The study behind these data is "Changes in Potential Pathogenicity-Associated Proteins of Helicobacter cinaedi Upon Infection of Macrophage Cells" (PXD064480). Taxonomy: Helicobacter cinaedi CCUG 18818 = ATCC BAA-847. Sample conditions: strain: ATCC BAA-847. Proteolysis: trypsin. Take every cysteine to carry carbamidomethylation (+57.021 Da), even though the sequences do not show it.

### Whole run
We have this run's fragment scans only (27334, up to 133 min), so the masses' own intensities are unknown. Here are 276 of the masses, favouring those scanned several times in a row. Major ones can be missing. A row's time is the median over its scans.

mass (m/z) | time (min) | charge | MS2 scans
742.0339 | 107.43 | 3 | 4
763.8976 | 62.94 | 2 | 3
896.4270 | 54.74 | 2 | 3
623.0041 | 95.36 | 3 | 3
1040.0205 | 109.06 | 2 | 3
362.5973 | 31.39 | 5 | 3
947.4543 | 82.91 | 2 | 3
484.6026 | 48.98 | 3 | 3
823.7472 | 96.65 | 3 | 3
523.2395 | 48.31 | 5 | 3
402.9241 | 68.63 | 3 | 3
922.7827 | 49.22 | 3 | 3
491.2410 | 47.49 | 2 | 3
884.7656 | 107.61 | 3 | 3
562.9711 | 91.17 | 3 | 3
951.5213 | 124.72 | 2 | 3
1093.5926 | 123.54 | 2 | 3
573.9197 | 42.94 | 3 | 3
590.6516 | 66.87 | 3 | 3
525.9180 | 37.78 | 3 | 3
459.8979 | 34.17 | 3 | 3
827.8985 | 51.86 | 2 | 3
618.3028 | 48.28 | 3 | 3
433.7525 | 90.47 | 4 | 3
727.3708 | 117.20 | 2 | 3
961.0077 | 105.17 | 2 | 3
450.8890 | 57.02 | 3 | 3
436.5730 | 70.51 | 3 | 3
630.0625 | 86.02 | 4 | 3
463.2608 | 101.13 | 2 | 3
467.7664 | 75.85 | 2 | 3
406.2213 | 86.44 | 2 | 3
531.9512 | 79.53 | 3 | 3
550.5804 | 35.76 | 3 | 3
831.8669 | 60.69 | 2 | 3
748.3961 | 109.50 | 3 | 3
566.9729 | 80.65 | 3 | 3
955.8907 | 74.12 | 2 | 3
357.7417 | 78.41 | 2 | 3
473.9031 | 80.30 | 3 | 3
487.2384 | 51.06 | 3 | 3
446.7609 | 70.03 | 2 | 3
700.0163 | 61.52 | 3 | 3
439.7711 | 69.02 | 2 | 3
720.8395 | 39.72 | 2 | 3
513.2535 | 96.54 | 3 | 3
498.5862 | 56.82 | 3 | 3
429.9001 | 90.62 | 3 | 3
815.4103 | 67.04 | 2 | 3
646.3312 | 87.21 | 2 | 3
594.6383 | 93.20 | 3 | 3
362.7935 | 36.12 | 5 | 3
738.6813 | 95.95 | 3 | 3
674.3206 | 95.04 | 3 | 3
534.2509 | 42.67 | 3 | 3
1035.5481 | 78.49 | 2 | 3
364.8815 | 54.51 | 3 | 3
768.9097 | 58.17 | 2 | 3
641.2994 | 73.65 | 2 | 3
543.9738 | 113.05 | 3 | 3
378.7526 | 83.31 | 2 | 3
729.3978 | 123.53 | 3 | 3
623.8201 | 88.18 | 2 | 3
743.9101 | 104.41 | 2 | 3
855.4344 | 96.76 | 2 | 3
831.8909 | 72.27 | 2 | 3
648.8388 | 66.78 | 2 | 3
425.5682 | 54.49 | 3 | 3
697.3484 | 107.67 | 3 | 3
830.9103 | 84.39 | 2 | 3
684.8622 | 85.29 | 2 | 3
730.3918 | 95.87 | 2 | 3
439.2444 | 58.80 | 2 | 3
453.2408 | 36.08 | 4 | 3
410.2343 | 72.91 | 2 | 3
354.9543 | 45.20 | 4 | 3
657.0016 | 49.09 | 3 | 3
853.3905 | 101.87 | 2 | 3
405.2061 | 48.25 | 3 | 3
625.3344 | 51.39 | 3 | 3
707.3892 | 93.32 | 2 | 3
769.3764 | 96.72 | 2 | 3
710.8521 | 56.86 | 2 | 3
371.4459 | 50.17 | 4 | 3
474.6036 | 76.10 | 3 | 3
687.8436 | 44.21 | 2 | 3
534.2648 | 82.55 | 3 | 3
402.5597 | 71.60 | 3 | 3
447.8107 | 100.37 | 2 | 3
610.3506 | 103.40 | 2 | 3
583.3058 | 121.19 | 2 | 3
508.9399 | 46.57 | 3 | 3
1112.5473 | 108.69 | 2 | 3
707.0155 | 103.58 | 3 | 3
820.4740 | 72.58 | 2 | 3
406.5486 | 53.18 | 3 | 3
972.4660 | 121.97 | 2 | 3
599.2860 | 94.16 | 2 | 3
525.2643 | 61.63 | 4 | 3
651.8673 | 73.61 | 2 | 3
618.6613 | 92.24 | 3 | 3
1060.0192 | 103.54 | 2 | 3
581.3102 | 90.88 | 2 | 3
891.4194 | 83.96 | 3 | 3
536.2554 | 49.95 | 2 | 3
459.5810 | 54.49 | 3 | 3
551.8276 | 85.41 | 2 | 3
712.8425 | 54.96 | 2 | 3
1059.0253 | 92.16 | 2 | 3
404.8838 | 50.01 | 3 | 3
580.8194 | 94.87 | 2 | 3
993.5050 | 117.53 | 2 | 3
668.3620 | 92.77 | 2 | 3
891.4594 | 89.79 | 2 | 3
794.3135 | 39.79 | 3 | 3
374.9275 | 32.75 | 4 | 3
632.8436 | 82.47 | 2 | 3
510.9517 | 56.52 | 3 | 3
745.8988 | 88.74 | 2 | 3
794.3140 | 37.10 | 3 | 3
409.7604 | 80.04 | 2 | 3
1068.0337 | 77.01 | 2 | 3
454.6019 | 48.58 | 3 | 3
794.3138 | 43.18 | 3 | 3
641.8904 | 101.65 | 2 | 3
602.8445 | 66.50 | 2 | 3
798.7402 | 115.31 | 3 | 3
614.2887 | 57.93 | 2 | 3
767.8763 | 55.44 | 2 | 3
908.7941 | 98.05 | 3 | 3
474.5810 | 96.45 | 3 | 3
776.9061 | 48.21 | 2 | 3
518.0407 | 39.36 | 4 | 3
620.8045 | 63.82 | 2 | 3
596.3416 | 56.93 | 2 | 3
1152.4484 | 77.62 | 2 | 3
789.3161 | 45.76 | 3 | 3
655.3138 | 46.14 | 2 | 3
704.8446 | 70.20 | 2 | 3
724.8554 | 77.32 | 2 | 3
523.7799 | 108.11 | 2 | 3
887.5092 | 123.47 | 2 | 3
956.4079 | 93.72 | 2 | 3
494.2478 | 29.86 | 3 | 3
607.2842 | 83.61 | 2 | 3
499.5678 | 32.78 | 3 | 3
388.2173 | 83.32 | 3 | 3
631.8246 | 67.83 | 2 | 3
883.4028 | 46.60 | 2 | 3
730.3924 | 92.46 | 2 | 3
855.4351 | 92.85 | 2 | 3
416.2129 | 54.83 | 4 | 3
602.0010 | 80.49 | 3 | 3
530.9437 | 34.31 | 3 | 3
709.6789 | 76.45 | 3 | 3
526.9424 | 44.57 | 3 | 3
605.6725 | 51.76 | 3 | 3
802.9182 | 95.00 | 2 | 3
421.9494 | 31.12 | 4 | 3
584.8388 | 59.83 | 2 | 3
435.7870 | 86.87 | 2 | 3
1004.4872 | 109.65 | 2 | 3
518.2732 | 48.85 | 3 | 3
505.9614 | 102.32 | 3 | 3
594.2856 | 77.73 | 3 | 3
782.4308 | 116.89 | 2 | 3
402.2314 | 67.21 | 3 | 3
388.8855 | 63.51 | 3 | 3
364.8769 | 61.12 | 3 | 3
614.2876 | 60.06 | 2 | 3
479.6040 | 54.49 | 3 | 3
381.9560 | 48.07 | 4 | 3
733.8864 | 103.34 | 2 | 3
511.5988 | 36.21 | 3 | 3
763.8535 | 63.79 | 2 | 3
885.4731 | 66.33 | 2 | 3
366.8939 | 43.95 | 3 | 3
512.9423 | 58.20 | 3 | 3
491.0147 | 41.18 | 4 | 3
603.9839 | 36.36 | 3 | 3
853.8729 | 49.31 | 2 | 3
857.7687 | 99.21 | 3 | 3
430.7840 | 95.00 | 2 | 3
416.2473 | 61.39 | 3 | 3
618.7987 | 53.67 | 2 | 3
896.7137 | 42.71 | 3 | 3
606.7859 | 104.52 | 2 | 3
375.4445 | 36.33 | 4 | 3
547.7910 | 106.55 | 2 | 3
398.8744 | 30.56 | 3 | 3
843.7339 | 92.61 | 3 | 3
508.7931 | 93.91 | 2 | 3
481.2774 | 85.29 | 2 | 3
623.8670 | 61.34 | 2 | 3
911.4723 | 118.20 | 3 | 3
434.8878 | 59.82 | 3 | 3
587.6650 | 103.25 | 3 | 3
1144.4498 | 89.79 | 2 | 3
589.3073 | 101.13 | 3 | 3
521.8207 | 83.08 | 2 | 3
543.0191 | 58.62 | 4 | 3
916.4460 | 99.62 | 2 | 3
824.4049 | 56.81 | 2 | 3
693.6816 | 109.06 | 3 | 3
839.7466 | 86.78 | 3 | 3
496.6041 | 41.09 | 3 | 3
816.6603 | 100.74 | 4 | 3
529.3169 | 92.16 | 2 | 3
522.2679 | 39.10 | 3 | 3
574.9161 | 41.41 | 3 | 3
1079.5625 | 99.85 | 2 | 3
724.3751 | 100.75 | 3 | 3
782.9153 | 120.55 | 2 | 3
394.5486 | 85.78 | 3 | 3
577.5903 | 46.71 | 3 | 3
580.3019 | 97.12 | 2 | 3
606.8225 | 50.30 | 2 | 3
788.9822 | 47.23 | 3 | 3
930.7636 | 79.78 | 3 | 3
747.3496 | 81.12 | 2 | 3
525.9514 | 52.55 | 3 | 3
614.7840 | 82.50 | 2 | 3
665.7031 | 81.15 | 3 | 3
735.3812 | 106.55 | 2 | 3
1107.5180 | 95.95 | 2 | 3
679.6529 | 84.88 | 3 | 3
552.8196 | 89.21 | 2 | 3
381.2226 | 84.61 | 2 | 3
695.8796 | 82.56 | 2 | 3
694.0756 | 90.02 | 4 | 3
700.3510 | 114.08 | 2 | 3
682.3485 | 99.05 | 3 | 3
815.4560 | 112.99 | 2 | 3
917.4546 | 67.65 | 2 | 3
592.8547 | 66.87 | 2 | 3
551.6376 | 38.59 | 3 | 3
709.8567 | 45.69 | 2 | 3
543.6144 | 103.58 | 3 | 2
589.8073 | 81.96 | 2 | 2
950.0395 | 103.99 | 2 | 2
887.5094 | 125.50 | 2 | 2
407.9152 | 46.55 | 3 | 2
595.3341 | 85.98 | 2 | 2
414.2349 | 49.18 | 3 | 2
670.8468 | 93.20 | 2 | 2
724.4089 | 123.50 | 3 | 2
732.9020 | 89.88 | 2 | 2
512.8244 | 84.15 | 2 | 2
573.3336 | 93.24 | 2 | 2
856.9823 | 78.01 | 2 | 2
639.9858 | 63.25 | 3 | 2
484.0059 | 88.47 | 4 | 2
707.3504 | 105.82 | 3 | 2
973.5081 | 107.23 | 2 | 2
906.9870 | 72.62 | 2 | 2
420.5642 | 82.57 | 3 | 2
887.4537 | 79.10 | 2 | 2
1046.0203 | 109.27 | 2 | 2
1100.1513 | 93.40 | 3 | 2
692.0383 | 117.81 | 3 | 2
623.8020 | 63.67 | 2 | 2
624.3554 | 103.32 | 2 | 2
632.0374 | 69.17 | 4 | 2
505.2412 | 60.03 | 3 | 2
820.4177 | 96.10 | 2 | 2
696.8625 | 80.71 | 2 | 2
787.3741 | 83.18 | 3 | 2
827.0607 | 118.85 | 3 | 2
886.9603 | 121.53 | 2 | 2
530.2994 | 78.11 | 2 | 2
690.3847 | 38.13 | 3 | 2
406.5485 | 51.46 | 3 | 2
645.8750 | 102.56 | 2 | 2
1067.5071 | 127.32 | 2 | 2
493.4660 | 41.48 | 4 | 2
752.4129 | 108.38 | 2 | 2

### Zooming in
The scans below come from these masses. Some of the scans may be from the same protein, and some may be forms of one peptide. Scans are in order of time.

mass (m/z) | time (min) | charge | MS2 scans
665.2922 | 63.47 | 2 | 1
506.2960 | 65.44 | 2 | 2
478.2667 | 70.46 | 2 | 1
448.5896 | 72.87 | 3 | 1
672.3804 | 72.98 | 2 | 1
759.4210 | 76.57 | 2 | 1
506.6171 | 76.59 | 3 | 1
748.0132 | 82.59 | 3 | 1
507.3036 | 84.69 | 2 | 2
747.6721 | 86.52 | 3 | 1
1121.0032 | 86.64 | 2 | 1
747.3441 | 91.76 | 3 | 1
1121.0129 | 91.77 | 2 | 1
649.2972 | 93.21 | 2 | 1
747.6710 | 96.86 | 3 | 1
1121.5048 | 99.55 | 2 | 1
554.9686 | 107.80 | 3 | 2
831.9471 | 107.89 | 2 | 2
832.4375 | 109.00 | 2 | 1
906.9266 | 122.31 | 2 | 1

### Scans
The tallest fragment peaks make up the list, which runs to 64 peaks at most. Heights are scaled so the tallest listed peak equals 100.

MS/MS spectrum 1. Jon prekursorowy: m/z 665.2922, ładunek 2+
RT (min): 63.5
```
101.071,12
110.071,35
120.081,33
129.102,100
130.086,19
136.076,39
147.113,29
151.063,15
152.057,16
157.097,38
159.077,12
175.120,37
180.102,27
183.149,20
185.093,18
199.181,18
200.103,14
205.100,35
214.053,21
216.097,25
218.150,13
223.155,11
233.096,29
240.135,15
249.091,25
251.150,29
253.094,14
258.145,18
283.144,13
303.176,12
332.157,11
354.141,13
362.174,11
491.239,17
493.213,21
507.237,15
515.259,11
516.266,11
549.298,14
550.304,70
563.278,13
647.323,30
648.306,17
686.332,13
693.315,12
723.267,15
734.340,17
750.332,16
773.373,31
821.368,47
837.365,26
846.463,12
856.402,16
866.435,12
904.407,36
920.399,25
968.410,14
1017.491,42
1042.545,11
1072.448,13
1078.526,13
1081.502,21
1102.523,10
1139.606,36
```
First choice: TM[+15.9949]LMSGWGM[+15.9949]QR
ID confidence: likely
Could also be: TM[+15.9949]LM[+15.9949]SGWGMQR, long shot
From: Biotin sulfoxide reductase (bisC, A0AAI8MPH3)
Fragment ions under the best match: {"y1": 175.120, "y2": 303.176, "y4": 507.237, "y5": 693.315, "y6": 750.332, "y7": 837.365, "y8": 968.410, "y9": 1081.502, "b2": 249.091, "b3": 362.174, "b4": 493.213, "y7-CH4SO": 773.373, "y8-CH4SO": 904.407, "y9-CH4SO": 1017.491, "b2-CH4SO": 185.093, "imm. Q": 101.071}

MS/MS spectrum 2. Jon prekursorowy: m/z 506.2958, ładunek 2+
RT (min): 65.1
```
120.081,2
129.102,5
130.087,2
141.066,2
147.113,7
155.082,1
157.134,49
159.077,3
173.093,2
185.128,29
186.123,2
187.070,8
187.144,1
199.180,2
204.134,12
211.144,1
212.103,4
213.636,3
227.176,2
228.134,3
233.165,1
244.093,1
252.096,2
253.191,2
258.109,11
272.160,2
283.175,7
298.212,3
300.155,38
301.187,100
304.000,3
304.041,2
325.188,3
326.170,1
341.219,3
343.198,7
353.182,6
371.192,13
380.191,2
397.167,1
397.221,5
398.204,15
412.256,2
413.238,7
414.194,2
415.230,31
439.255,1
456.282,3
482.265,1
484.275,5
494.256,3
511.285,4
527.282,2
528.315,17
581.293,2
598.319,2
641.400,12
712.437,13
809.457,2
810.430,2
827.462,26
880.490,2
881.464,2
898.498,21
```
First choice: IADALLNPGK
ID confidence: near certain
From: Biotin sulfoxide reductase (bisC, A0AAI8MPH3)
Fragment ions: {"y1": 147.113, "y2": 204.134, "y3": 301.187, "y4": 415.230, "y5": 528.315, "y6": 641.400, "y7": 712.437, "y8": 827.462, "y9": 898.498, "b2": 185.128, "b3": 300.155, "b4": 371.192, "b5": 484.275, "y1-H2O": 129.102, "y1-NH3": 130.087, "y2-H2O": 186.123, "y3-H2O": 283.175, "y4-H2O": 397.221, "y4-NH3": 398.204, "y5-NH3": 511.285, "y8-H2O": 809.457, "y8-NH3": 810.430, "y9-H2O": 880.490, "b4-H2O": 353.182, "a2": 157.134, "a3": 272.160, "a4": 343.198, "a5": 456.282, "int. PG": 155.082, "int. AD-CO": 159.077, "int. AD": 187.070, "int. LL-CO": 199.180, "int. NP": 212.103, "int. LL": 227.176, "int. LN": 228.134, "int. ADA": 258.109, "int. ALL": 298.212, "int. LNP": 325.188, "int. LLN": 341.219, "int. ALLN": 412.256, "int. DALL": 413.238}

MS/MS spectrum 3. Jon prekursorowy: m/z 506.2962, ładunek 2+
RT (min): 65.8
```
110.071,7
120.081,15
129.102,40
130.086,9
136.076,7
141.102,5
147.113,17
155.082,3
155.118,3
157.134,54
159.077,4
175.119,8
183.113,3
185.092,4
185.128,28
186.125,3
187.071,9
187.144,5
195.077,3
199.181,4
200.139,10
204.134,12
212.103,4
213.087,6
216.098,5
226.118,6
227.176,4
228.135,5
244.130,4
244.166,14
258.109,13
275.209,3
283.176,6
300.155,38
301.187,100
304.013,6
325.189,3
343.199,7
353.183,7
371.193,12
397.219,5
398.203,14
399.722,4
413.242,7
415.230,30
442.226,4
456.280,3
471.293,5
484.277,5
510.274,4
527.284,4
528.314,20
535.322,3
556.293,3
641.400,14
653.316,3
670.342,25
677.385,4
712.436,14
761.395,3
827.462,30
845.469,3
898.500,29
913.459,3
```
The same precursor as scan 2. The peaks in common include that scan's y2, y3, y4, y5, y6, y7, y8 and y9.
First choice: IADALLNPGK
ID confidence: near certain
From: Biotin sulfoxide reductase (bisC, A0AAI8MPH3)
Fragment ions: {"y1": 147.113, "y2": 204.134, "y3": 301.187, "y4": 415.230, "y5": 528.314, "y6": 641.400, "y7": 712.436, "y8": 827.462, "y9": 898.500, "b2": 185.128, "b3": 300.155, "b4": 371.193, "b5": 484.277, "y1-H2O": 129.102, "y1-NH3": 130.086, "y2-H2O": 186.125, "y3-H2O": 283.176, "y4-H2O": 397.219, "y4-NH3": 398.203, "b4-H2O": 353.183, "a2": 157.134, "a4": 343.199, "a5": 456.280, "int. PG": 155.082, "int. AD-CO": 159.077, "int. AD": 187.071, "int. LL-CO": 199.181, "int. LN-CO": 200.139, "int. NP": 212.103, "int. LL": 227.176, "int. LN": 228.135, "int. ADA": 258.109, "int. LNP": 325.189, "int. DALL": 413.242}

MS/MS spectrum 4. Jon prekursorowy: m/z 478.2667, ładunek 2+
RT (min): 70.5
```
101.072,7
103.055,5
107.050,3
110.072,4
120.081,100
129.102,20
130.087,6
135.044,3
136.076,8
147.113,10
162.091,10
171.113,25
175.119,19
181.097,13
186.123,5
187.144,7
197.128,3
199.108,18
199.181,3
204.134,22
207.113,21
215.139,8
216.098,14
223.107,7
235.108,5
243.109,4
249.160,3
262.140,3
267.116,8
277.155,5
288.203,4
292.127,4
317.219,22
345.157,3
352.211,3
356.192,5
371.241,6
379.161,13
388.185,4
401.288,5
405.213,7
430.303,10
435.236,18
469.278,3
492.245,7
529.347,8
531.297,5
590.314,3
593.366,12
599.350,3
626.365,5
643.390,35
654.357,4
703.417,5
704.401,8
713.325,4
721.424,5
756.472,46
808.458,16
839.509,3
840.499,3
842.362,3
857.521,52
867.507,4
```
First choice: FSQYLLGK
ID confidence: near certain
From: Biotin sulfoxide reductase (bisC, A0AAI8MPH3)
Fragment ions: {"y1": 147.113, "y2": 204.134, "y3": 317.219, "y4": 430.303, "y5": 593.366, "y6": 721.424, "y7": 808.458, "b2": 235.108, "y1-H2O": 129.102, "y1-NH3": 130.087, "y2-H2O": 186.123, "y6-NH3": 704.401, "b3-H2O": 345.157, "a2": 207.113, "int. SQY": 379.161, "int. QYL": 405.213, "int. SQYL": 492.245, "imm. Q": 101.072, "imm. F": 120.081, "imm. Y": 136.076}
Probable co-eluting peptide: PTINQLIR (2+, m/z 477.79): y1 175.119, b2 199.108, y2 288.203, y3 401.288, y4 529.347, y5 643.390, y6 756.472, y7 857.521

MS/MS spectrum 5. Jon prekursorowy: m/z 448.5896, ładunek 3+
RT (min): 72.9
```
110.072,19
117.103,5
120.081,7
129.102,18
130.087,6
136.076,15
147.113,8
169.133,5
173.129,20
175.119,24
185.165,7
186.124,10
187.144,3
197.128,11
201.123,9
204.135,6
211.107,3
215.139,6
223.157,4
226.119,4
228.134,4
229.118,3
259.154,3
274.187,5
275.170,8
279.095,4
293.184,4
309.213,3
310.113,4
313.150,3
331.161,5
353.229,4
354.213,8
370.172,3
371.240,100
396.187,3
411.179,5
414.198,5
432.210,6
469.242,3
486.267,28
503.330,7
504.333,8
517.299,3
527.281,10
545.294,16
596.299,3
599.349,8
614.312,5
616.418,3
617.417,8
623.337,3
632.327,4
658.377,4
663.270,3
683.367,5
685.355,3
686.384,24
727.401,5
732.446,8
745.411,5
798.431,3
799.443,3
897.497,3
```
First choice: SDKTLISIDPVR
ID confidence: near certain
From: Biotin sulfoxide reductase (bisC, A0AAI8MPH3)
Fragment ions: {"y1": 175.119, "y2": 274.187, "y3": 371.240, "y3 2+": 186.124, "y4": 486.267, "y5": 599.349, "y6": 686.384, "b3": 331.161, "b4": 432.210, "b5": 545.294, "b6": 658.377, "b7": 745.411, "y3-H2O": 353.229, "y3-NH3": 354.213, "y4-NH3": 469.242, "b3-H2O": 313.150, "b4-H2O": 414.198, "b5-H2O": 527.281, "b7-H2O": 727.401, "a5": 517.299, "int. PV-CO": 169.133, "int. IS-CO": 173.129, "int. TL-CO": 187.144, "int. PV": 197.128, "int. IS": 201.123, "int. TL": 215.139, "int. ID": 229.118}

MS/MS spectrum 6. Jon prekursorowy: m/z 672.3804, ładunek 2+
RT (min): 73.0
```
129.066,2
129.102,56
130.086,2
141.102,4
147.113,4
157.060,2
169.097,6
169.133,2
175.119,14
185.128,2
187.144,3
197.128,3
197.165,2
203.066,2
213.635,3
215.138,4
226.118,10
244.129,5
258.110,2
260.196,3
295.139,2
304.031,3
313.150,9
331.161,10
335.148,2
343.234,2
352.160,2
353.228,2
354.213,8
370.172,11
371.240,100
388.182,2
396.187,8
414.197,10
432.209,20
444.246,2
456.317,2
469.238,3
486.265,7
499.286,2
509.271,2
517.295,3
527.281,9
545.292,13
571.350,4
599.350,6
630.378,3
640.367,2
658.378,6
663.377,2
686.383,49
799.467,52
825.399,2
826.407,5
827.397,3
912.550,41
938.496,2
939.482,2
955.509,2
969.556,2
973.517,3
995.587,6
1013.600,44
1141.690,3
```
The same neutral mass as scan 5, at another charge and at about the same time. Shared peaks include scan 5's b4, b5, b6, y1, y3, y4, y5 and y6.
First choice: SDKTLISIDPVR
ID confidence: near certain
From: Biotin sulfoxide reductase (bisC, A0AAI8MPH3)
Fragment ions: {"y1": 175.119, "y3": 371.240, "y4": 486.265, "y5": 599.350, "y6": 686.383, "y7": 799.467, "y8": 912.550, "y9": 1013.600, "y10": 1141.690, "y10 2+": 571.350, "b2": 203.066, "b3": 331.161, "b4": 432.209, "b5": 545.292, "b6": 658.378, "b9": 973.517, "y3-H2O": 353.228, "y3-NH3": 354.213, "y4-NH3": 469.238, "y9-H2O": 995.587, "b3-H2O": 313.150, "b4-H2O": 414.197, "b5-H2O": 527.281, "b6-H2O": 640.367, "b9-H2O": 955.509, "a5": 517.295, "a6": 630.378, "precursor-H2O 2+": 663.377, "int. PV-CO": 169.133, "int. TL-CO": 187.144, "int. PV": 197.128, "int. TL": 215.138, "int. DK": 244.129, "int. KTL": 343.234, "int. KTLI": 456.317}

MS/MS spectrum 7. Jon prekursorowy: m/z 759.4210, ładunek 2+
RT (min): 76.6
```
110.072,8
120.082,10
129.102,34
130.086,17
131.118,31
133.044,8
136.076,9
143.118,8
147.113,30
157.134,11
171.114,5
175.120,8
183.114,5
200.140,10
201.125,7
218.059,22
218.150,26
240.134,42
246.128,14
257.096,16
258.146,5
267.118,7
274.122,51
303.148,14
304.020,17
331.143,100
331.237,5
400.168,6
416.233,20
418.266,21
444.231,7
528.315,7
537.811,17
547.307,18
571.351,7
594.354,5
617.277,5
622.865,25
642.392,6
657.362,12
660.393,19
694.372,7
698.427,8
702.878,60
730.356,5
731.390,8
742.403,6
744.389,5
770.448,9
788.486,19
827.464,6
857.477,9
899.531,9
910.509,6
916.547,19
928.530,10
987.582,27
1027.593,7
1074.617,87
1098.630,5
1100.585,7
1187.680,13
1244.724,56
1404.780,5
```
First choice: ICGISAQKIESLAK
ID confidence: near certain
From: Biotin sulfoxide reductase (bisC, A0AAI8MPH3)
Fragment ions: {"y1": 147.113, "y2": 218.150, "y3": 331.237, "y4": 418.266, "y5": 547.307, "y6": 660.393, "y7": 788.486, "y8": 916.547, "y9": 987.582, "y10": 1074.617, "y10 2+": 537.811, "y11 2+": 594.354, "y12": 1244.724, "y12 2+": 622.865, "y13 2+": 702.878, "b2": 274.122, "b3": 331.143, "b4": 444.231, "b7": 730.356, "b10": 1100.585, "y1-H2O": 129.102, "y1-NH3": 130.086, "y2-H2O": 200.140, "y2-NH3": 201.125, "y13-NH3 2+": 694.372, "a2": 246.128, "a3": 303.148, "a4": 416.233, "int. GI-CO": 143.118, "int. GI": 171.114, "int. CG": 218.059, "int. GIS-H2O": 240.134, "int. GIS": 258.146, "imm. C(cam)": 133.044}

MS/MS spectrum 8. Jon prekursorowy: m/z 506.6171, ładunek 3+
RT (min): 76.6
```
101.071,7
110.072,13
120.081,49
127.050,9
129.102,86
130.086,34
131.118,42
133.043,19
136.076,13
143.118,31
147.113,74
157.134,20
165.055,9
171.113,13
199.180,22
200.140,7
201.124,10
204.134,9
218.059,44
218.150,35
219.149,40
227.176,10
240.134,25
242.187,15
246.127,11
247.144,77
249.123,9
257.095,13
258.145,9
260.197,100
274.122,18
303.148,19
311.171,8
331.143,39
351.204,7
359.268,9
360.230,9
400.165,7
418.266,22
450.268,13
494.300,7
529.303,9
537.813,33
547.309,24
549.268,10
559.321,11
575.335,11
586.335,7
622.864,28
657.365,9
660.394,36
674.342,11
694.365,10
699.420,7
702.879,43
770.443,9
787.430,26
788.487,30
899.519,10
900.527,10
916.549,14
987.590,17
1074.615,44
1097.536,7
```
Same neutral mass as scan 7, at another charge and at about the same time. The peaks in common include that scan's y6, y7, y8, y9, y10, y10 2+, y12 2+ and y13 2+.
First choice: ICGISAQKIESLAK
ID confidence: near certain
From: Biotin sulfoxide reductase (bisC, A0AAI8MPH3)
Fragment ions: {"y1": 147.113, "y2": 218.150, "y4": 418.266, "y5": 547.309, "y6": 660.394, "y7": 788.487, "y8": 916.549, "y9": 987.590, "y9 2+": 494.300, "y10": 1074.615, "y10 2+": 537.813, "y12 2+": 622.864, "y13 2+": 702.879, "b2": 274.122, "b3": 331.143, "y1-H2O": 129.102, "y1-NH3": 130.086, "y2-H2O": 200.140, "y2-NH3": 201.124, "y5-H2O": 529.303, "y8-NH3": 899.519, "y8-NH3 2+": 450.268, "y13-NH3 2+": 694.365, "a2": 246.127, "a3": 303.148, "int. GI-CO": 143.118, "int. GI": 171.113, "int. CG": 218.059, "int. GIS-H2O": 240.134, "int. KI": 242.187, "int. GIS": 258.145, "imm. Q": 101.071, "imm. C(cam)": 133.043, "y8-NH3 isotope": 900.527}

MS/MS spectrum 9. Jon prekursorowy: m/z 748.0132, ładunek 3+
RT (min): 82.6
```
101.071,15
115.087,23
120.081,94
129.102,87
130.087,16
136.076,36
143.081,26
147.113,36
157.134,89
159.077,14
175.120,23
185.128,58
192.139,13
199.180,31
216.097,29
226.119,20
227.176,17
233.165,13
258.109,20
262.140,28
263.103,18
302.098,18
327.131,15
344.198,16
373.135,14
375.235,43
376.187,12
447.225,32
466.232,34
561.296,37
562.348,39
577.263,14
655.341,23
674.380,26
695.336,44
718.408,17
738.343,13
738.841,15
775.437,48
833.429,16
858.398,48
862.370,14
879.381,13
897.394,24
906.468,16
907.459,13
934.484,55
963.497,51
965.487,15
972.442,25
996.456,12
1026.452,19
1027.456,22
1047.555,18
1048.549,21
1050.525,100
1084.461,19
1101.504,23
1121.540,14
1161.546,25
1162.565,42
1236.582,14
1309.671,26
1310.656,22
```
First choice: TNQYDKEFIENYTQGFDK picked at isotope +2
ID confidence: near certain
From: Biotin sulfoxide reductase (bisC, A0AAI8MPH3)
Fragment ions: {"y1": 147.113, "y2": 262.140, "y4": 466.232, "y6": 695.336, "y7": 858.398, "y8": 972.442, "b2": 216.097, "b7": 879.381, "b8": 1026.452, "y1-H2O": 129.102, "y1-NH3": 130.087, "y5-NH3": 577.263, "y9-NH3": 1084.461, "b3-NH3": 327.131, "imm. Q": 101.071, "imm. F": 120.081, "imm. Y": 136.076, "b8 isotope": 1027.456}

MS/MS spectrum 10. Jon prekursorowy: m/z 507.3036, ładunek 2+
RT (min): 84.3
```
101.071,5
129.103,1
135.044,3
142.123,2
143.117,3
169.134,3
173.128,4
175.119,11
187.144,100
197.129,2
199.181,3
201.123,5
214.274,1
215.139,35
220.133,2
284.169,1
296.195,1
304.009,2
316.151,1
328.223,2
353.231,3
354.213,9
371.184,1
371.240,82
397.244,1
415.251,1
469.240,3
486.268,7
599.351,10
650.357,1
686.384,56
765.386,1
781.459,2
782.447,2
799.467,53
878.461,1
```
Relative to scan 6, this peptide measures about 330.15 Da lighter. Recurring here: that scan's y1, y3, y4, y5, y6 and y7. Moved by the same mass: scan 6's b5 to 215.139 (b2 here), b6 to 328.223 (b3 here).
First choice: TLISIDPVR
ID confidence: near certain
From: Biotin sulfoxide reductase (bisC, A0AAI8MPH3)
Fragment ions: {"y1": 175.119, "y3": 371.240, "y4": 486.268, "y5": 599.351, "y6": 686.384, "y7": 799.467, "b2": 215.139, "b3": 328.223, "b4": 415.251, "y3-H2O": 353.231, "y3-NH3": 354.213, "y4-NH3": 469.240, "y7-H2O": 781.459, "y7-NH3": 782.447, "b2-H2O": 197.129, "b4-H2O": 397.244, "a2": 187.144, "int. IS-CO": 173.128, "int. IS": 201.123, "int. SID": 316.151}

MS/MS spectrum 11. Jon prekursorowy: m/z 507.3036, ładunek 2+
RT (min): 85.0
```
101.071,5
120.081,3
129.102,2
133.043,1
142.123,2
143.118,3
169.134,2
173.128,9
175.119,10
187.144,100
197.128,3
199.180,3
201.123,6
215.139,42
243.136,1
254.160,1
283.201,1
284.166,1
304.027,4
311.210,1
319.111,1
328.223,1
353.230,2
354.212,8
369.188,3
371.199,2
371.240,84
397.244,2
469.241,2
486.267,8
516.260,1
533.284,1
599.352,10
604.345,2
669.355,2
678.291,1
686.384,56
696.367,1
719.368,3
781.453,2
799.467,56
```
The same precursor as scan 10. Recurring here: that scan's b2, b3, y1, y3, y4, y5, y6 and y7.
First choice: TLISIDPVR
ID confidence: near certain
From: Biotin sulfoxide reductase (bisC, A0AAI8MPH3)
Fragment ions: {"y1": 175.119, "y3": 371.240, "y4": 486.267, "y5": 599.352, "y6": 686.384, "y7": 799.467, "b2": 215.139, "b3": 328.223, "y3-H2O": 353.230, "y3-NH3": 354.212, "y4-NH3": 469.241, "y6-NH3": 669.355, "y7-H2O": 781.453, "b2-H2O": 197.128, "b4-H2O": 397.244, "a2": 187.144, "int. IS-CO": 173.128, "int. IS": 201.123}

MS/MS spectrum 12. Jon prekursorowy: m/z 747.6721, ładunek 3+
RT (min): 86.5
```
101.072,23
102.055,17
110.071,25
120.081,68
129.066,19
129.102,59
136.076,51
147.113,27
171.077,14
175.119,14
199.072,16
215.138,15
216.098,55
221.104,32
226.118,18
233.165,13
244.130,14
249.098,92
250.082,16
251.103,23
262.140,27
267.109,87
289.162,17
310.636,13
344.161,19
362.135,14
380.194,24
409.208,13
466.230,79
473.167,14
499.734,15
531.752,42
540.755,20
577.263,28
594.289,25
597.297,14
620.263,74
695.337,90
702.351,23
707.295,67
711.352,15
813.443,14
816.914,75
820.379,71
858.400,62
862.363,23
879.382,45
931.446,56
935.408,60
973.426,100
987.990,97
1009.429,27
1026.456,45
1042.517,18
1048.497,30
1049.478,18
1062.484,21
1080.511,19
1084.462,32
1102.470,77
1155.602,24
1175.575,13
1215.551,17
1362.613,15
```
First choice: TNQYDKEFIEN[+0.9840]YTQGFDK
ID confidence: near certain
From: Biotin sulfoxide reductase (bisC, A0AAI8MPH3)
Fragment ions: {"y1": 147.113, "y2": 262.140, "y3": 409.208, "y4": 466.230, "y5": 594.289, "y6": 695.337, "y7": 858.400, "y8": 973.426, "y9": 1102.470, "y10": 1215.551, "y11": 1362.613, "b2": 216.098, "b3": 344.161, "b7": 879.382, "b8": 1026.456, "y1-H2O": 129.102, "y2-H2O": 244.130, "y5-NH3": 577.263, "y9-H2O": 1084.462, "b2-NH3": 199.072, "b7-NH3": 862.363, "b8-NH3": 1009.429, "imm. Q": 101.072, "imm. E": 102.055, "imm. F": 120.081, "imm. Y": 136.076}

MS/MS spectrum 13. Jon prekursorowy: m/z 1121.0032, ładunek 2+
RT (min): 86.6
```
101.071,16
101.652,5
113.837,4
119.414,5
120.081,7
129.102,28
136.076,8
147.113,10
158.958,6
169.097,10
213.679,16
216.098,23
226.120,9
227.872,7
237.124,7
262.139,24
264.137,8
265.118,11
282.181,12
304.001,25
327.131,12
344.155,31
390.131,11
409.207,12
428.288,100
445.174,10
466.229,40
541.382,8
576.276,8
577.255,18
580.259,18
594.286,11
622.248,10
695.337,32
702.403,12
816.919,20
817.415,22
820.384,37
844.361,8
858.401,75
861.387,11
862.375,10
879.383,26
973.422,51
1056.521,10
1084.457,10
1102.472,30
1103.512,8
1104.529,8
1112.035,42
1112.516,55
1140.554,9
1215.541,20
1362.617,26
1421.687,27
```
Same neutral mass as scan 12, in a different charge state and at about the same time. Recurring here: scan 12's y4, y5, y6, y7, y8, y9, y10 and y11.
First choice: TNQYDKEFIEN[+0.9840]YTQGFDK
ID confidence: near certain
From: Biotin sulfoxide reductase (bisC, A0AAI8MPH3)
Fragment ions: {"y1": 147.113, "y2": 262.139, "y3": 409.207, "y4": 466.229, "y5": 594.286, "y6": 695.337, "y7": 858.401, "y8": 973.422, "y9": 1102.472, "y10": 1215.541, "y11": 1362.617, "b2": 216.098, "b3": 344.155, "b5": 622.248, "b7": 879.383, "y1-H2O": 129.102, "y5-H2O": 576.276, "y5-NH3": 577.255, "y9-H2O": 1084.457, "b3-NH3": 327.131, "b7-H2O": 861.387, "int. YT-CO": 237.124, "int. YT": 265.118, "imm. Q": 101.071, "imm. F": 120.081, "imm. Y": 136.076}

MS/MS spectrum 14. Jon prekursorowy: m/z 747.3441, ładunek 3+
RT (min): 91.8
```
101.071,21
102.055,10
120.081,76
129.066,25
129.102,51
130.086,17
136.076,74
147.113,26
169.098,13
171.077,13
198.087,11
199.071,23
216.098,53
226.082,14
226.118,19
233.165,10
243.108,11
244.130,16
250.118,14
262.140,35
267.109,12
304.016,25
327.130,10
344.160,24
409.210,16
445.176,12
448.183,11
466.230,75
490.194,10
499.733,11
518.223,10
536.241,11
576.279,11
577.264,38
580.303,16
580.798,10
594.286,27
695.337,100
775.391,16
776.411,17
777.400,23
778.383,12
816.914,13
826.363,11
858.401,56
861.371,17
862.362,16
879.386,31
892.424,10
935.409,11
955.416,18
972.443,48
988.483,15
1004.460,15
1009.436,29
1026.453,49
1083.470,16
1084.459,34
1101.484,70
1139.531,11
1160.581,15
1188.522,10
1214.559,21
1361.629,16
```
Against scan 13, the neutral mass is about 0.98 Da lighter. The peaks in common include scan 13's b7, y1, y2, y3, y4, y5, y6 and y7. Shifted by that mass: scan 13's y8 to 972.443, y9 to 1101.484, y10 to 1214.559, y11 to 1361.629.
First choice: TNQYDKEFIENYTQGFDK
ID confidence: near certain
From: Biotin sulfoxide reductase (bisC, A0AAI8MPH3)
Fragment ions: {"y1": 147.113, "y2": 262.140, "y3": 409.210, "y4": 466.230, "y5": 594.286, "y6": 695.337, "y7": 858.401, "y8": 972.443, "y9": 1101.484, "y10": 1214.559, "y11": 1361.629, "b2": 216.098, "b3": 344.160, "b7": 879.386, "b8": 1026.453, "b9": 1139.531, "y1-H2O": 129.102, "y1-NH3": 130.086, "y2-H2O": 244.130, "y5-H2O": 576.279, "y5-NH3": 577.264, "y8-NH3": 955.416, "y9-H2O": 1083.470, "y9-NH3": 1084.459, "y16-NH3 2+": 1004.460, "b2-H2O": 198.087, "b2-NH3": 199.071, "b3-NH3": 327.130, "b4-NH3": 490.194, "b7-H2O": 861.371, "b7-NH3": 862.362, "b8-NH3": 1009.436, "int. NQ": 243.108, "int. QGFD": 448.183, "imm. Q": 101.071, "imm. E": 102.055, "imm. F": 120.081, "imm. Y": 136.076}

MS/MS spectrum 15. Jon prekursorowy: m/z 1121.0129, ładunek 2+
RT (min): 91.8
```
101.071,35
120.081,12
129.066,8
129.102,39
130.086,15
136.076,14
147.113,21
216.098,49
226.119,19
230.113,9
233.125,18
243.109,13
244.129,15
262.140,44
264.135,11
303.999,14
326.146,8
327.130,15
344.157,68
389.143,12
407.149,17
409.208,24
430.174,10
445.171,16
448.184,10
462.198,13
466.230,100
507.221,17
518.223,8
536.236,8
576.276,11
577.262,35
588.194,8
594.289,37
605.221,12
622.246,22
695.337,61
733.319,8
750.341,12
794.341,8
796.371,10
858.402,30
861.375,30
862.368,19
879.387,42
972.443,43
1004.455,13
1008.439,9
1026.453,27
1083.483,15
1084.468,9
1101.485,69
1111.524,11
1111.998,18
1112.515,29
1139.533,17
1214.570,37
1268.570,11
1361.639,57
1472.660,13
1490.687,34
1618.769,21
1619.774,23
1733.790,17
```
First choice: TNQYDKEFIENYTQGFDK picked at isotope +1
ID confidence: near certain
From: Biotin sulfoxide reductase (bisC, A0AAI8MPH3)
Fragment ions: {"y1": 147.113, "y2": 262.140, "y3": 409.208, "y4": 466.230, "y5": 594.289, "y6": 695.337, "y7": 858.402, "y8": 972.443, "y9": 1101.485, "y10": 1214.570, "y11": 1361.639, "y12": 1490.687, "y13": 1618.769, "y14": 1733.790, "b2": 216.098, "b3": 344.157, "b4": 507.221, "b5": 622.246, "b6": 750.341, "b7": 879.387, "b8": 1026.453, "b9": 1139.533, "b10": 1268.570, "y1-H2O": 129.102, "y1-NH3": 130.086, "y2-H2O": 244.129, "y5-H2O": 576.276, "y5-NH3": 577.262, "y9-H2O": 1083.483, "y9-NH3": 1084.468, "y12-H2O": 1472.660, "y16-NH3 2+": 1004.455, "b3-H2O": 326.146, "b3-NH3": 327.130, "b5-NH3": 605.221, "b6-NH3": 733.319, "b7-H2O": 861.375, "b8-H2O": 1008.439, "precursor-NH3 2+": 1111.998, "int. TQ": 230.113, "int. NQ": 243.109, "int. QGFD": 448.184, "int. YDKE": 536.236, "imm. Q": 101.071, "imm. F": 120.081, "imm. Y": 136.076, "y13 isotope": 1619.774}

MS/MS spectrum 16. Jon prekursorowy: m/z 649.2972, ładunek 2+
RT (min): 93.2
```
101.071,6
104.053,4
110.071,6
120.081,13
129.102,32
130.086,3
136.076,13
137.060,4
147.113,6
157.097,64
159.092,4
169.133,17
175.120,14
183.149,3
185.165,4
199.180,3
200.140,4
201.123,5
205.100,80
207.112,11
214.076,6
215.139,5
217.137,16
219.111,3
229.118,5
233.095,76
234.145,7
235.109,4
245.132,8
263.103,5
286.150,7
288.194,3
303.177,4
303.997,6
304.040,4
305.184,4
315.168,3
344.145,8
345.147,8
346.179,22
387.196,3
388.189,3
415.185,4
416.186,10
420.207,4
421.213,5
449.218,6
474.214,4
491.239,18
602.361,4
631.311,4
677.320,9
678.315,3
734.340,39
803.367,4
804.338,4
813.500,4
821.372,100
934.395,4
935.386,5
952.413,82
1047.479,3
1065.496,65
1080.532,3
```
First choice: TMLMSGWGMQR
ID confidence: near certain
From: Biotin sulfoxide reductase (bisC, A0AAI8MPH3)
Fragment ions: {"y1": 175.120, "y2": 303.177, "y4": 491.239, "y5": 677.320, "y6": 734.340, "y7": 821.372, "y8": 952.413, "y9": 1065.496, "b2": 233.095, "b3": 346.179, "y2-NH3": 286.150, "y4-NH3": 474.214, "y7-H2O": 803.367, "y7-NH3": 804.338, "y8-H2O": 934.395, "y8-NH3": 935.386, "y9-H2O": 1047.479, "a2": 205.100, "int. ML-CO": 217.137, "int. ML": 245.132, "imm. Q": 101.071, "imm. M": 104.053, "imm. W": 159.092}

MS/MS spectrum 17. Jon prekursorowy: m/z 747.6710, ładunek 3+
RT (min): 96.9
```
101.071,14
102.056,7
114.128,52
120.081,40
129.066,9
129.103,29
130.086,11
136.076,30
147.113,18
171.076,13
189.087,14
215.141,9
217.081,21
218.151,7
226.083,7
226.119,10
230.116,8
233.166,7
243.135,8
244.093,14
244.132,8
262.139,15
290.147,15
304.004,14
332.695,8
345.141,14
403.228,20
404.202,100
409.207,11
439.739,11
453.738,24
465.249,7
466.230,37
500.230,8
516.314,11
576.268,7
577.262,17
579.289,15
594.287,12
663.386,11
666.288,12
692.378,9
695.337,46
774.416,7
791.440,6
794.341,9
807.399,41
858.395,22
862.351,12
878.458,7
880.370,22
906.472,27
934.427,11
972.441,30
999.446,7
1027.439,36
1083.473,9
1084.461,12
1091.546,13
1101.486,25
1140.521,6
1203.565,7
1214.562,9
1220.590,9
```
Same neutral mass as scan 13, in a different charge state, but 10 min later. A modification may sit on another residue here, which would move the fragments between the two sites. Recurring here: that scan's y1, y2, y3, y4, y5, y6 and y7.
First choice: TN[+0.9840]QYDKEFIENYTQGFDK
ID confidence: near certain
From: Biotin sulfoxide reductase (bisC, A0AAI8MPH3)
Fragment ions: {"y1": 147.113, "y2": 262.139, "y3": 409.207, "y4": 466.230, "y5": 594.287, "y6": 695.337, "y7": 858.395, "y8": 972.441, "y9": 1101.486, "y10": 1214.562, "b2": 217.081, "b3": 345.141, "b7": 880.370, "b8": 1027.439, "b9": 1140.521, "y1-H2O": 129.103, "y1-NH3": 130.086, "y2-H2O": 244.132, "y5-NH3": 577.262, "y9-H2O": 1083.473, "y9-NH3": 1084.461, "b7-H2O": 862.351, "a2": 189.087, "a8": 999.446, "int. IE-CO": 215.141, "int. TQ": 230.116, "int. IE": 243.135, "int. N[+0.9840]Q": 244.093, "imm. Q": 101.071, "imm. E": 102.056, "imm. F": 120.081, "imm. Y": 136.076}

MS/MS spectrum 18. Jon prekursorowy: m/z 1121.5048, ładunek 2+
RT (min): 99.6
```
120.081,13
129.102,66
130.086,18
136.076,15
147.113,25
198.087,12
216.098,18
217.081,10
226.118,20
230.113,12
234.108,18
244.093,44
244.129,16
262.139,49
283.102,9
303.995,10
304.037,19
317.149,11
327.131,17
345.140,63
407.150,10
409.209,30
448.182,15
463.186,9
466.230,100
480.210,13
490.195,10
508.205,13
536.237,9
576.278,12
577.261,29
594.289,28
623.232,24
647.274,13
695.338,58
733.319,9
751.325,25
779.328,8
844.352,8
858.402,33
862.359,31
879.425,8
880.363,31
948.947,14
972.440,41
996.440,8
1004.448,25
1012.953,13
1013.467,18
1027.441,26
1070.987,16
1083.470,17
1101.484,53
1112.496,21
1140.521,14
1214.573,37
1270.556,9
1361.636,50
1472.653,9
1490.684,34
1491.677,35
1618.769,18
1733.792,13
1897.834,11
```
First choice: TNQ[+0.9840]YDKEFIENYTQGFDK picked at isotope +1
ID confidence: toss-up
Could also be: TN[+0.9840]QYDKEFIENYTQGFDK picked at isotope +1, long shot
From: Biotin sulfoxide reductase (bisC, A0AAI8MPH3)
Fragment ions under the best match: {"y1": 147.113, "y2": 262.139, "y3": 409.209, "y4": 466.230, "y5": 594.289, "y6": 695.338, "y7": 858.402, "y8": 972.440, "y9": 1101.484, "y10": 1214.573, "y11": 1361.636, "y12": 1490.684, "y13": 1618.769, "y14": 1733.792, "y15 2+": 948.947, "y16 2+": 1013.467, "b2": 216.098, "b3": 345.140, "b4": 508.205, "b5": 623.232, "b6": 751.325, "b7": 880.363, "b8": 1027.441, "b9": 1140.521, "y1-H2O": 129.102, "y1-NH3": 130.086, "y2-H2O": 244.129, "y5-H2O": 576.278, "y5-NH3": 577.261, "y9-H2O": 1083.470, "y12-H2O": 1472.653, "y16-H2O 2+": 1004.448, "b2-H2O": 198.087, "b3-H2O": 327.131, "b4-H2O": 490.195, "b6-H2O": 733.319, "b7-H2O": 862.359, "a3": 317.149, "a4": 480.210, "precursor-NH3 2+": 1112.496, "int. TQ": 230.113, "int. NQ[+0.9840]": 244.093, "int. QGFD": 448.182, "int. Q[+0.9840]YDK": 536.237, "imm. F": 120.081, "imm. Y": 136.076, "y12 isotope": 1491.677}

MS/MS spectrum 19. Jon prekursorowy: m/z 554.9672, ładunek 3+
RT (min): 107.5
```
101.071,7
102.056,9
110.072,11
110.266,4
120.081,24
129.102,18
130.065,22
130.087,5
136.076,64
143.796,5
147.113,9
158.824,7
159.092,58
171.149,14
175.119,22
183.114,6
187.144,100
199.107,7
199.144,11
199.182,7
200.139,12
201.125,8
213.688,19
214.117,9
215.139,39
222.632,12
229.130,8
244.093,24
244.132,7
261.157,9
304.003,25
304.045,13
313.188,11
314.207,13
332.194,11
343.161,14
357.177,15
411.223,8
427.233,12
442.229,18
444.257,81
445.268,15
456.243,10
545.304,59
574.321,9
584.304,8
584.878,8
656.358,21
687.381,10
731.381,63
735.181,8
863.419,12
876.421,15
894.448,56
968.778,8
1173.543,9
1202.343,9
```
First choice: TIVVNEIYWTPTAR
ID confidence: near certain
From: Biotin sulfoxide reductase (bisC, A0AAI8MPH3)
Fragment ions: {"y1": 175.119, "y4": 444.257, "y4 2+": 222.632, "y5": 545.304, "y6": 731.381, "y7": 894.448, "b2": 215.139, "b3": 314.207, "b6": 656.358, "y2-NH3": 229.130, "y4-NH3": 427.233, "y4-NH3 2+": 214.117, "a2": 187.144, "int. VV-CO": 171.149, "int. TP": 199.107, "int. VV": 199.144, "int. NE": 244.093, "int. VVN": 313.188, "int. VNE": 343.161, "int. NEI": 357.177, "int. VVNE": 442.229, "int. VNEI": 456.243, "imm. E": 102.056, "imm. Y": 136.076, "imm. W": 159.092}

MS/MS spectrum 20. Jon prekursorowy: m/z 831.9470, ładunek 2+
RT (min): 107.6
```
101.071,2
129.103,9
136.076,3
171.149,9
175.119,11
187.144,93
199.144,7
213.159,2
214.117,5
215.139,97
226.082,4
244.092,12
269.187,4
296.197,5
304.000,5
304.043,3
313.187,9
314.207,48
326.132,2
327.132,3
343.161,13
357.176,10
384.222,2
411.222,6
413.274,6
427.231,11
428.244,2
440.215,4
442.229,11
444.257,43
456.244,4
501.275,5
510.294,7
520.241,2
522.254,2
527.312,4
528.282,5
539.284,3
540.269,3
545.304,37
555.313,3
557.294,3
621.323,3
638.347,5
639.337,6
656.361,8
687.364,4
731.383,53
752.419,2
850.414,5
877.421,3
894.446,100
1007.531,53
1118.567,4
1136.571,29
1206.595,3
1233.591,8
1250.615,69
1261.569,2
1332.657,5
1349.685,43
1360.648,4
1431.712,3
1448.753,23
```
The same neutral mass as scan 19, at another charge and at about the same time. Recurring here: that scan's b2, b3, b6, y1, y4, y5, y6 and y7.
First choice: TIVVNEIYWTPTAR
ID confidence: near certain
From: Biotin sulfoxide reductase (bisC, A0AAI8MPH3)
Fragment ions: {"y1": 175.119, "y4": 444.257, "y5": 545.304, "y6": 731.383, "y7": 894.446, "y8": 1007.531, "y9": 1136.571, "y10": 1250.615, "y11": 1349.685, "y12": 1448.753, "b2": 215.139, "b3": 314.207, "b4": 413.274, "b6": 656.361, "y4-NH3": 427.231, "y5-NH3": 528.282, "y7-NH3": 877.421, "y10-NH3": 1233.591, "y11-NH3": 1332.657, "b3-H2O": 296.197, "b5-NH3": 510.294, "b6-H2O": 638.347, "b6-NH3": 639.337, "b7-NH3": 752.419, "a2": 187.144, "int. VV-CO": 171.149, "int. VV": 199.144, "int. IV": 213.159, "int. VN": 214.117, "int. NE-H2O": 226.082, "int. NE": 244.092, "int. VVN": 313.187, "int. VNE": 343.161, "int. NEI": 357.176, "int. VVNE": 442.229, "int. VNEI": 456.244, "int. NEIY": 520.241, "imm. Y": 136.076}

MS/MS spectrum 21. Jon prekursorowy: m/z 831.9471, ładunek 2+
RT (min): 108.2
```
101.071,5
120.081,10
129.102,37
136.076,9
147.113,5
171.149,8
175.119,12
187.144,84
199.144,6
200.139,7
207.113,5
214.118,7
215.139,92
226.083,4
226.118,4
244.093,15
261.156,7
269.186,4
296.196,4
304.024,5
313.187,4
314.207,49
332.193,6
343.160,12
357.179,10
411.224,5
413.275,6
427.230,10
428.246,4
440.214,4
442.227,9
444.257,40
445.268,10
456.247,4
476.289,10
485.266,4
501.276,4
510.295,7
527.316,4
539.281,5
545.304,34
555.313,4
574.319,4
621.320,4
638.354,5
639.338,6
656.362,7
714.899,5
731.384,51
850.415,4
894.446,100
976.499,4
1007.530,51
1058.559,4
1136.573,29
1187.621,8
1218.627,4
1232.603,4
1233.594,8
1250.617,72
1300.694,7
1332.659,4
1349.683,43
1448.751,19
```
Same neutral mass as scan 19, at another charge. Shared peaks include scan 19's b2, b3, b6, y1, y4, y5, y6 and y7.
First choice: TIVVNEIYWTPTAR
ID confidence: near certain
From: Biotin sulfoxide reductase (bisC, A0AAI8MPH3)
Fragment ions: {"y1": 175.119, "y4": 444.257, "y5": 545.304, "y6": 731.384, "y7": 894.446, "y8": 1007.530, "y9": 1136.573, "y10": 1250.617, "y11": 1349.683, "y12": 1448.751, "b2": 215.139, "b3": 314.207, "b4": 413.275, "b5": 527.316, "b6": 656.362, "y4-NH3": 427.230, "y10-H2O": 1232.603, "y10-NH3": 1233.594, "y11-NH3": 1332.659, "b3-H2O": 296.196, "b5-NH3": 510.295, "b6-H2O": 638.354, "b6-NH3": 639.338, "a2": 187.144, "int. VV-CO": 171.149, "int. VV": 199.144, "int. VN": 214.118, "int. NE-H2O": 226.083, "int. NE": 244.093, "int. VVN": 313.187, "int. VNE": 343.160, "int. NEI": 357.179, "int. VVNE": 442.227, "int. VNEI": 456.247, "imm. Y": 136.076}

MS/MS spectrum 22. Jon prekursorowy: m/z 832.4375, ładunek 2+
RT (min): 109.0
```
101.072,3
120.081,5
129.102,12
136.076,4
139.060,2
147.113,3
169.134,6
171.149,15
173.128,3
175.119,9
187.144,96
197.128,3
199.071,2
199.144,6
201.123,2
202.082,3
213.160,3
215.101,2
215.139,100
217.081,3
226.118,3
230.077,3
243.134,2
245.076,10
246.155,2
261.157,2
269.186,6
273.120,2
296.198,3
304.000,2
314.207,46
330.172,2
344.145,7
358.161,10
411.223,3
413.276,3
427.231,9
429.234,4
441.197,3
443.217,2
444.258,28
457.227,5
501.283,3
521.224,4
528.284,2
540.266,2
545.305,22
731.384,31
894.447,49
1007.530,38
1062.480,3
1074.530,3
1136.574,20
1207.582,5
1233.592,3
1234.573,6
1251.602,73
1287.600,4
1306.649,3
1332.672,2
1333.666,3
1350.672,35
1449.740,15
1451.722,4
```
Relative to scan 19, the neutral mass is about 0.98 Da heavier. The peaks in common include scan 19's b2, b3, y1, y4, y5, y6 and y7.
First choice: TIVVN[+0.9840]EIYWTPTAR
ID confidence: near certain
From: Biotin sulfoxide reductase (bisC, A0AAI8MPH3)
Fragment ions: {"y1": 175.119, "y2": 246.155, "y4": 444.258, "y5": 545.305, "y6": 731.384, "y7": 894.447, "y8": 1007.530, "y9": 1136.574, "y10": 1251.602, "y11": 1350.672, "y12": 1449.740, "b2": 215.139, "b3": 314.207, "b4": 413.276, "y4-NH3": 427.231, "y10-H2O": 1233.592, "y10-NH3": 1234.573, "b2-H2O": 197.128, "b3-H2O": 296.198, "a2": 187.144, "int. VV-CO": 171.149, "int. VV": 199.144, "int. IV": 213.160, "int. VN[+0.9840]": 215.101, "int. N[+0.9840]E-CO": 217.081, "int. EI": 243.134, "int. N[+0.9840]E": 245.076, "int. VN[+0.9840]E": 344.145, "int. N[+0.9840]EI": 358.161, "int. VVN[+0.9840]E": 443.217, "int. VN[+0.9840]EI": 457.227, "int. N[+0.9840]EIY": 521.224, "imm. Y": 136.076}

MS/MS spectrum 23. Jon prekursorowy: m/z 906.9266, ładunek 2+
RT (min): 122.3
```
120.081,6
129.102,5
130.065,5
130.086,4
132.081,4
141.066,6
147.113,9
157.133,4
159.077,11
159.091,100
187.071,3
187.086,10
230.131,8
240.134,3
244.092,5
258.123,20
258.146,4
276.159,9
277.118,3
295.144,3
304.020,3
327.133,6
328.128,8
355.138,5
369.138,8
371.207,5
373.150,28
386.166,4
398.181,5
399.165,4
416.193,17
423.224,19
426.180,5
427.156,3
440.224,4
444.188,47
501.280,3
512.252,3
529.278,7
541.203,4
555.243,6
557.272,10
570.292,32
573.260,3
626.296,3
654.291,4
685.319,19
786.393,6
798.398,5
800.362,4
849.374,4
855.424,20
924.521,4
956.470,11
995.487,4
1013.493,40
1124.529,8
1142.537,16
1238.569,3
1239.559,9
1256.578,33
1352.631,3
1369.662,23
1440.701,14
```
First choice: N[+0.9840]AWALNEGTGLDFFEK
ID confidence: near certain
From: Biotin sulfoxide reductase (bisC, A0AAI8MPH3)
Fragment ions: {"y1": 147.113, "y2": 276.159, "y3": 423.224, "y4": 570.292, "y5": 685.319, "y6": 798.398, "y7": 855.424, "y8": 956.470, "y9": 1013.493, "y10": 1142.537, "y11": 1256.578, "y12": 1369.662, "y13": 1440.701, "b2": 187.071, "b3": 373.150, "b4": 444.188, "b5": 557.272, "b7": 800.362, "y1-H2O": 129.102, "y1-NH3": 130.086, "y2-H2O": 258.146, "y9-H2O": 995.487, "y10-H2O": 1124.529, "y11-H2O": 1238.569, "y11-NH3": 1239.559, "y12-NH3": 1352.631, "b3-H2O": 355.138, "b4-H2O": 426.180, "b6-NH3": 654.291, "a2": 159.077, "a4": 416.193, "a5": 529.278, "int. AW-CO": 230.131, "int. NE": 244.092, "int. AW": 258.123, "int. FE": 277.118, "int. FF": 295.144, "int. WAL": 371.207, "imm. F": 120.081, "imm. W": 159.091}

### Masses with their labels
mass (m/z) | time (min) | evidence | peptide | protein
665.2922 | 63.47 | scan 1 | TM[+15.9949]LMSGWGM[+15.9949]QR (site uncertain) | bisC
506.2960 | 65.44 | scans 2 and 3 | IADALLNPGK | bisC
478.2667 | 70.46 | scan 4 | FSQYLLGK | bisC
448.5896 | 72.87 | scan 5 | SDKTLISIDPVR | bisC
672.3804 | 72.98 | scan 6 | SDKTLISIDPVR | bisC
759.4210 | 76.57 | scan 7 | ICGISAQKIESLAK | bisC
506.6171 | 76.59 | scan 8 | ICGISAQKIESLAK | bisC
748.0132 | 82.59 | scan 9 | TNQYDKEFIENYTQGFDK picked at isotope +2 | bisC
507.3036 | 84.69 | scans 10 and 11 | TLISIDPVR | bisC
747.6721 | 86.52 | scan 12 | TNQYDKEFIEN[+0.9840]YTQGFDK | bisC
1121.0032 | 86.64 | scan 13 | TNQYDKEFIEN[+0.9840]YTQGFDK | bisC
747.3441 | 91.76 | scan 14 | TNQYDKEFIENYTQGFDK | bisC
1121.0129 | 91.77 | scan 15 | TNQYDKEFIENYTQGFDK picked at isotope +1 | bisC
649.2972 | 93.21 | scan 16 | TMLMSGWGMQR | bisC
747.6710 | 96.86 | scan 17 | TN[+0.9840]QYDKEFIENYTQGFDK | bisC
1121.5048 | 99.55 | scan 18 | TNQ[+0.9840]YDKEFIENYTQGFDK picked at isotope +1 (uncertain) | bisC
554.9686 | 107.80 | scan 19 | TIVVNEIYWTPTAR | bisC
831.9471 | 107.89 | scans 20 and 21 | TIVVNEIYWTPTAR | bisC
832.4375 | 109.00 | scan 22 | TIVVN[+0.9840]EIYWTPTAR | bisC
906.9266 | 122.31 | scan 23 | N[+0.9840]AWALNEGTGLDFFEK | bisC

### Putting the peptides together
- Scans 1, 2, 3, 4, 5, 6, 7, 8, 9, 10, 11, 12, 13, 14, 15, 16, 17, 18, 19, 20, 21, 22 and 23: 9 peptides of Biotin sulfoxide reductase (bisC, A0AAI8MPH3). These scans cover residues 240-255, 259-270, 303-328, 342-355, 362-372, 448-457 and 500-513 of its 828 residues.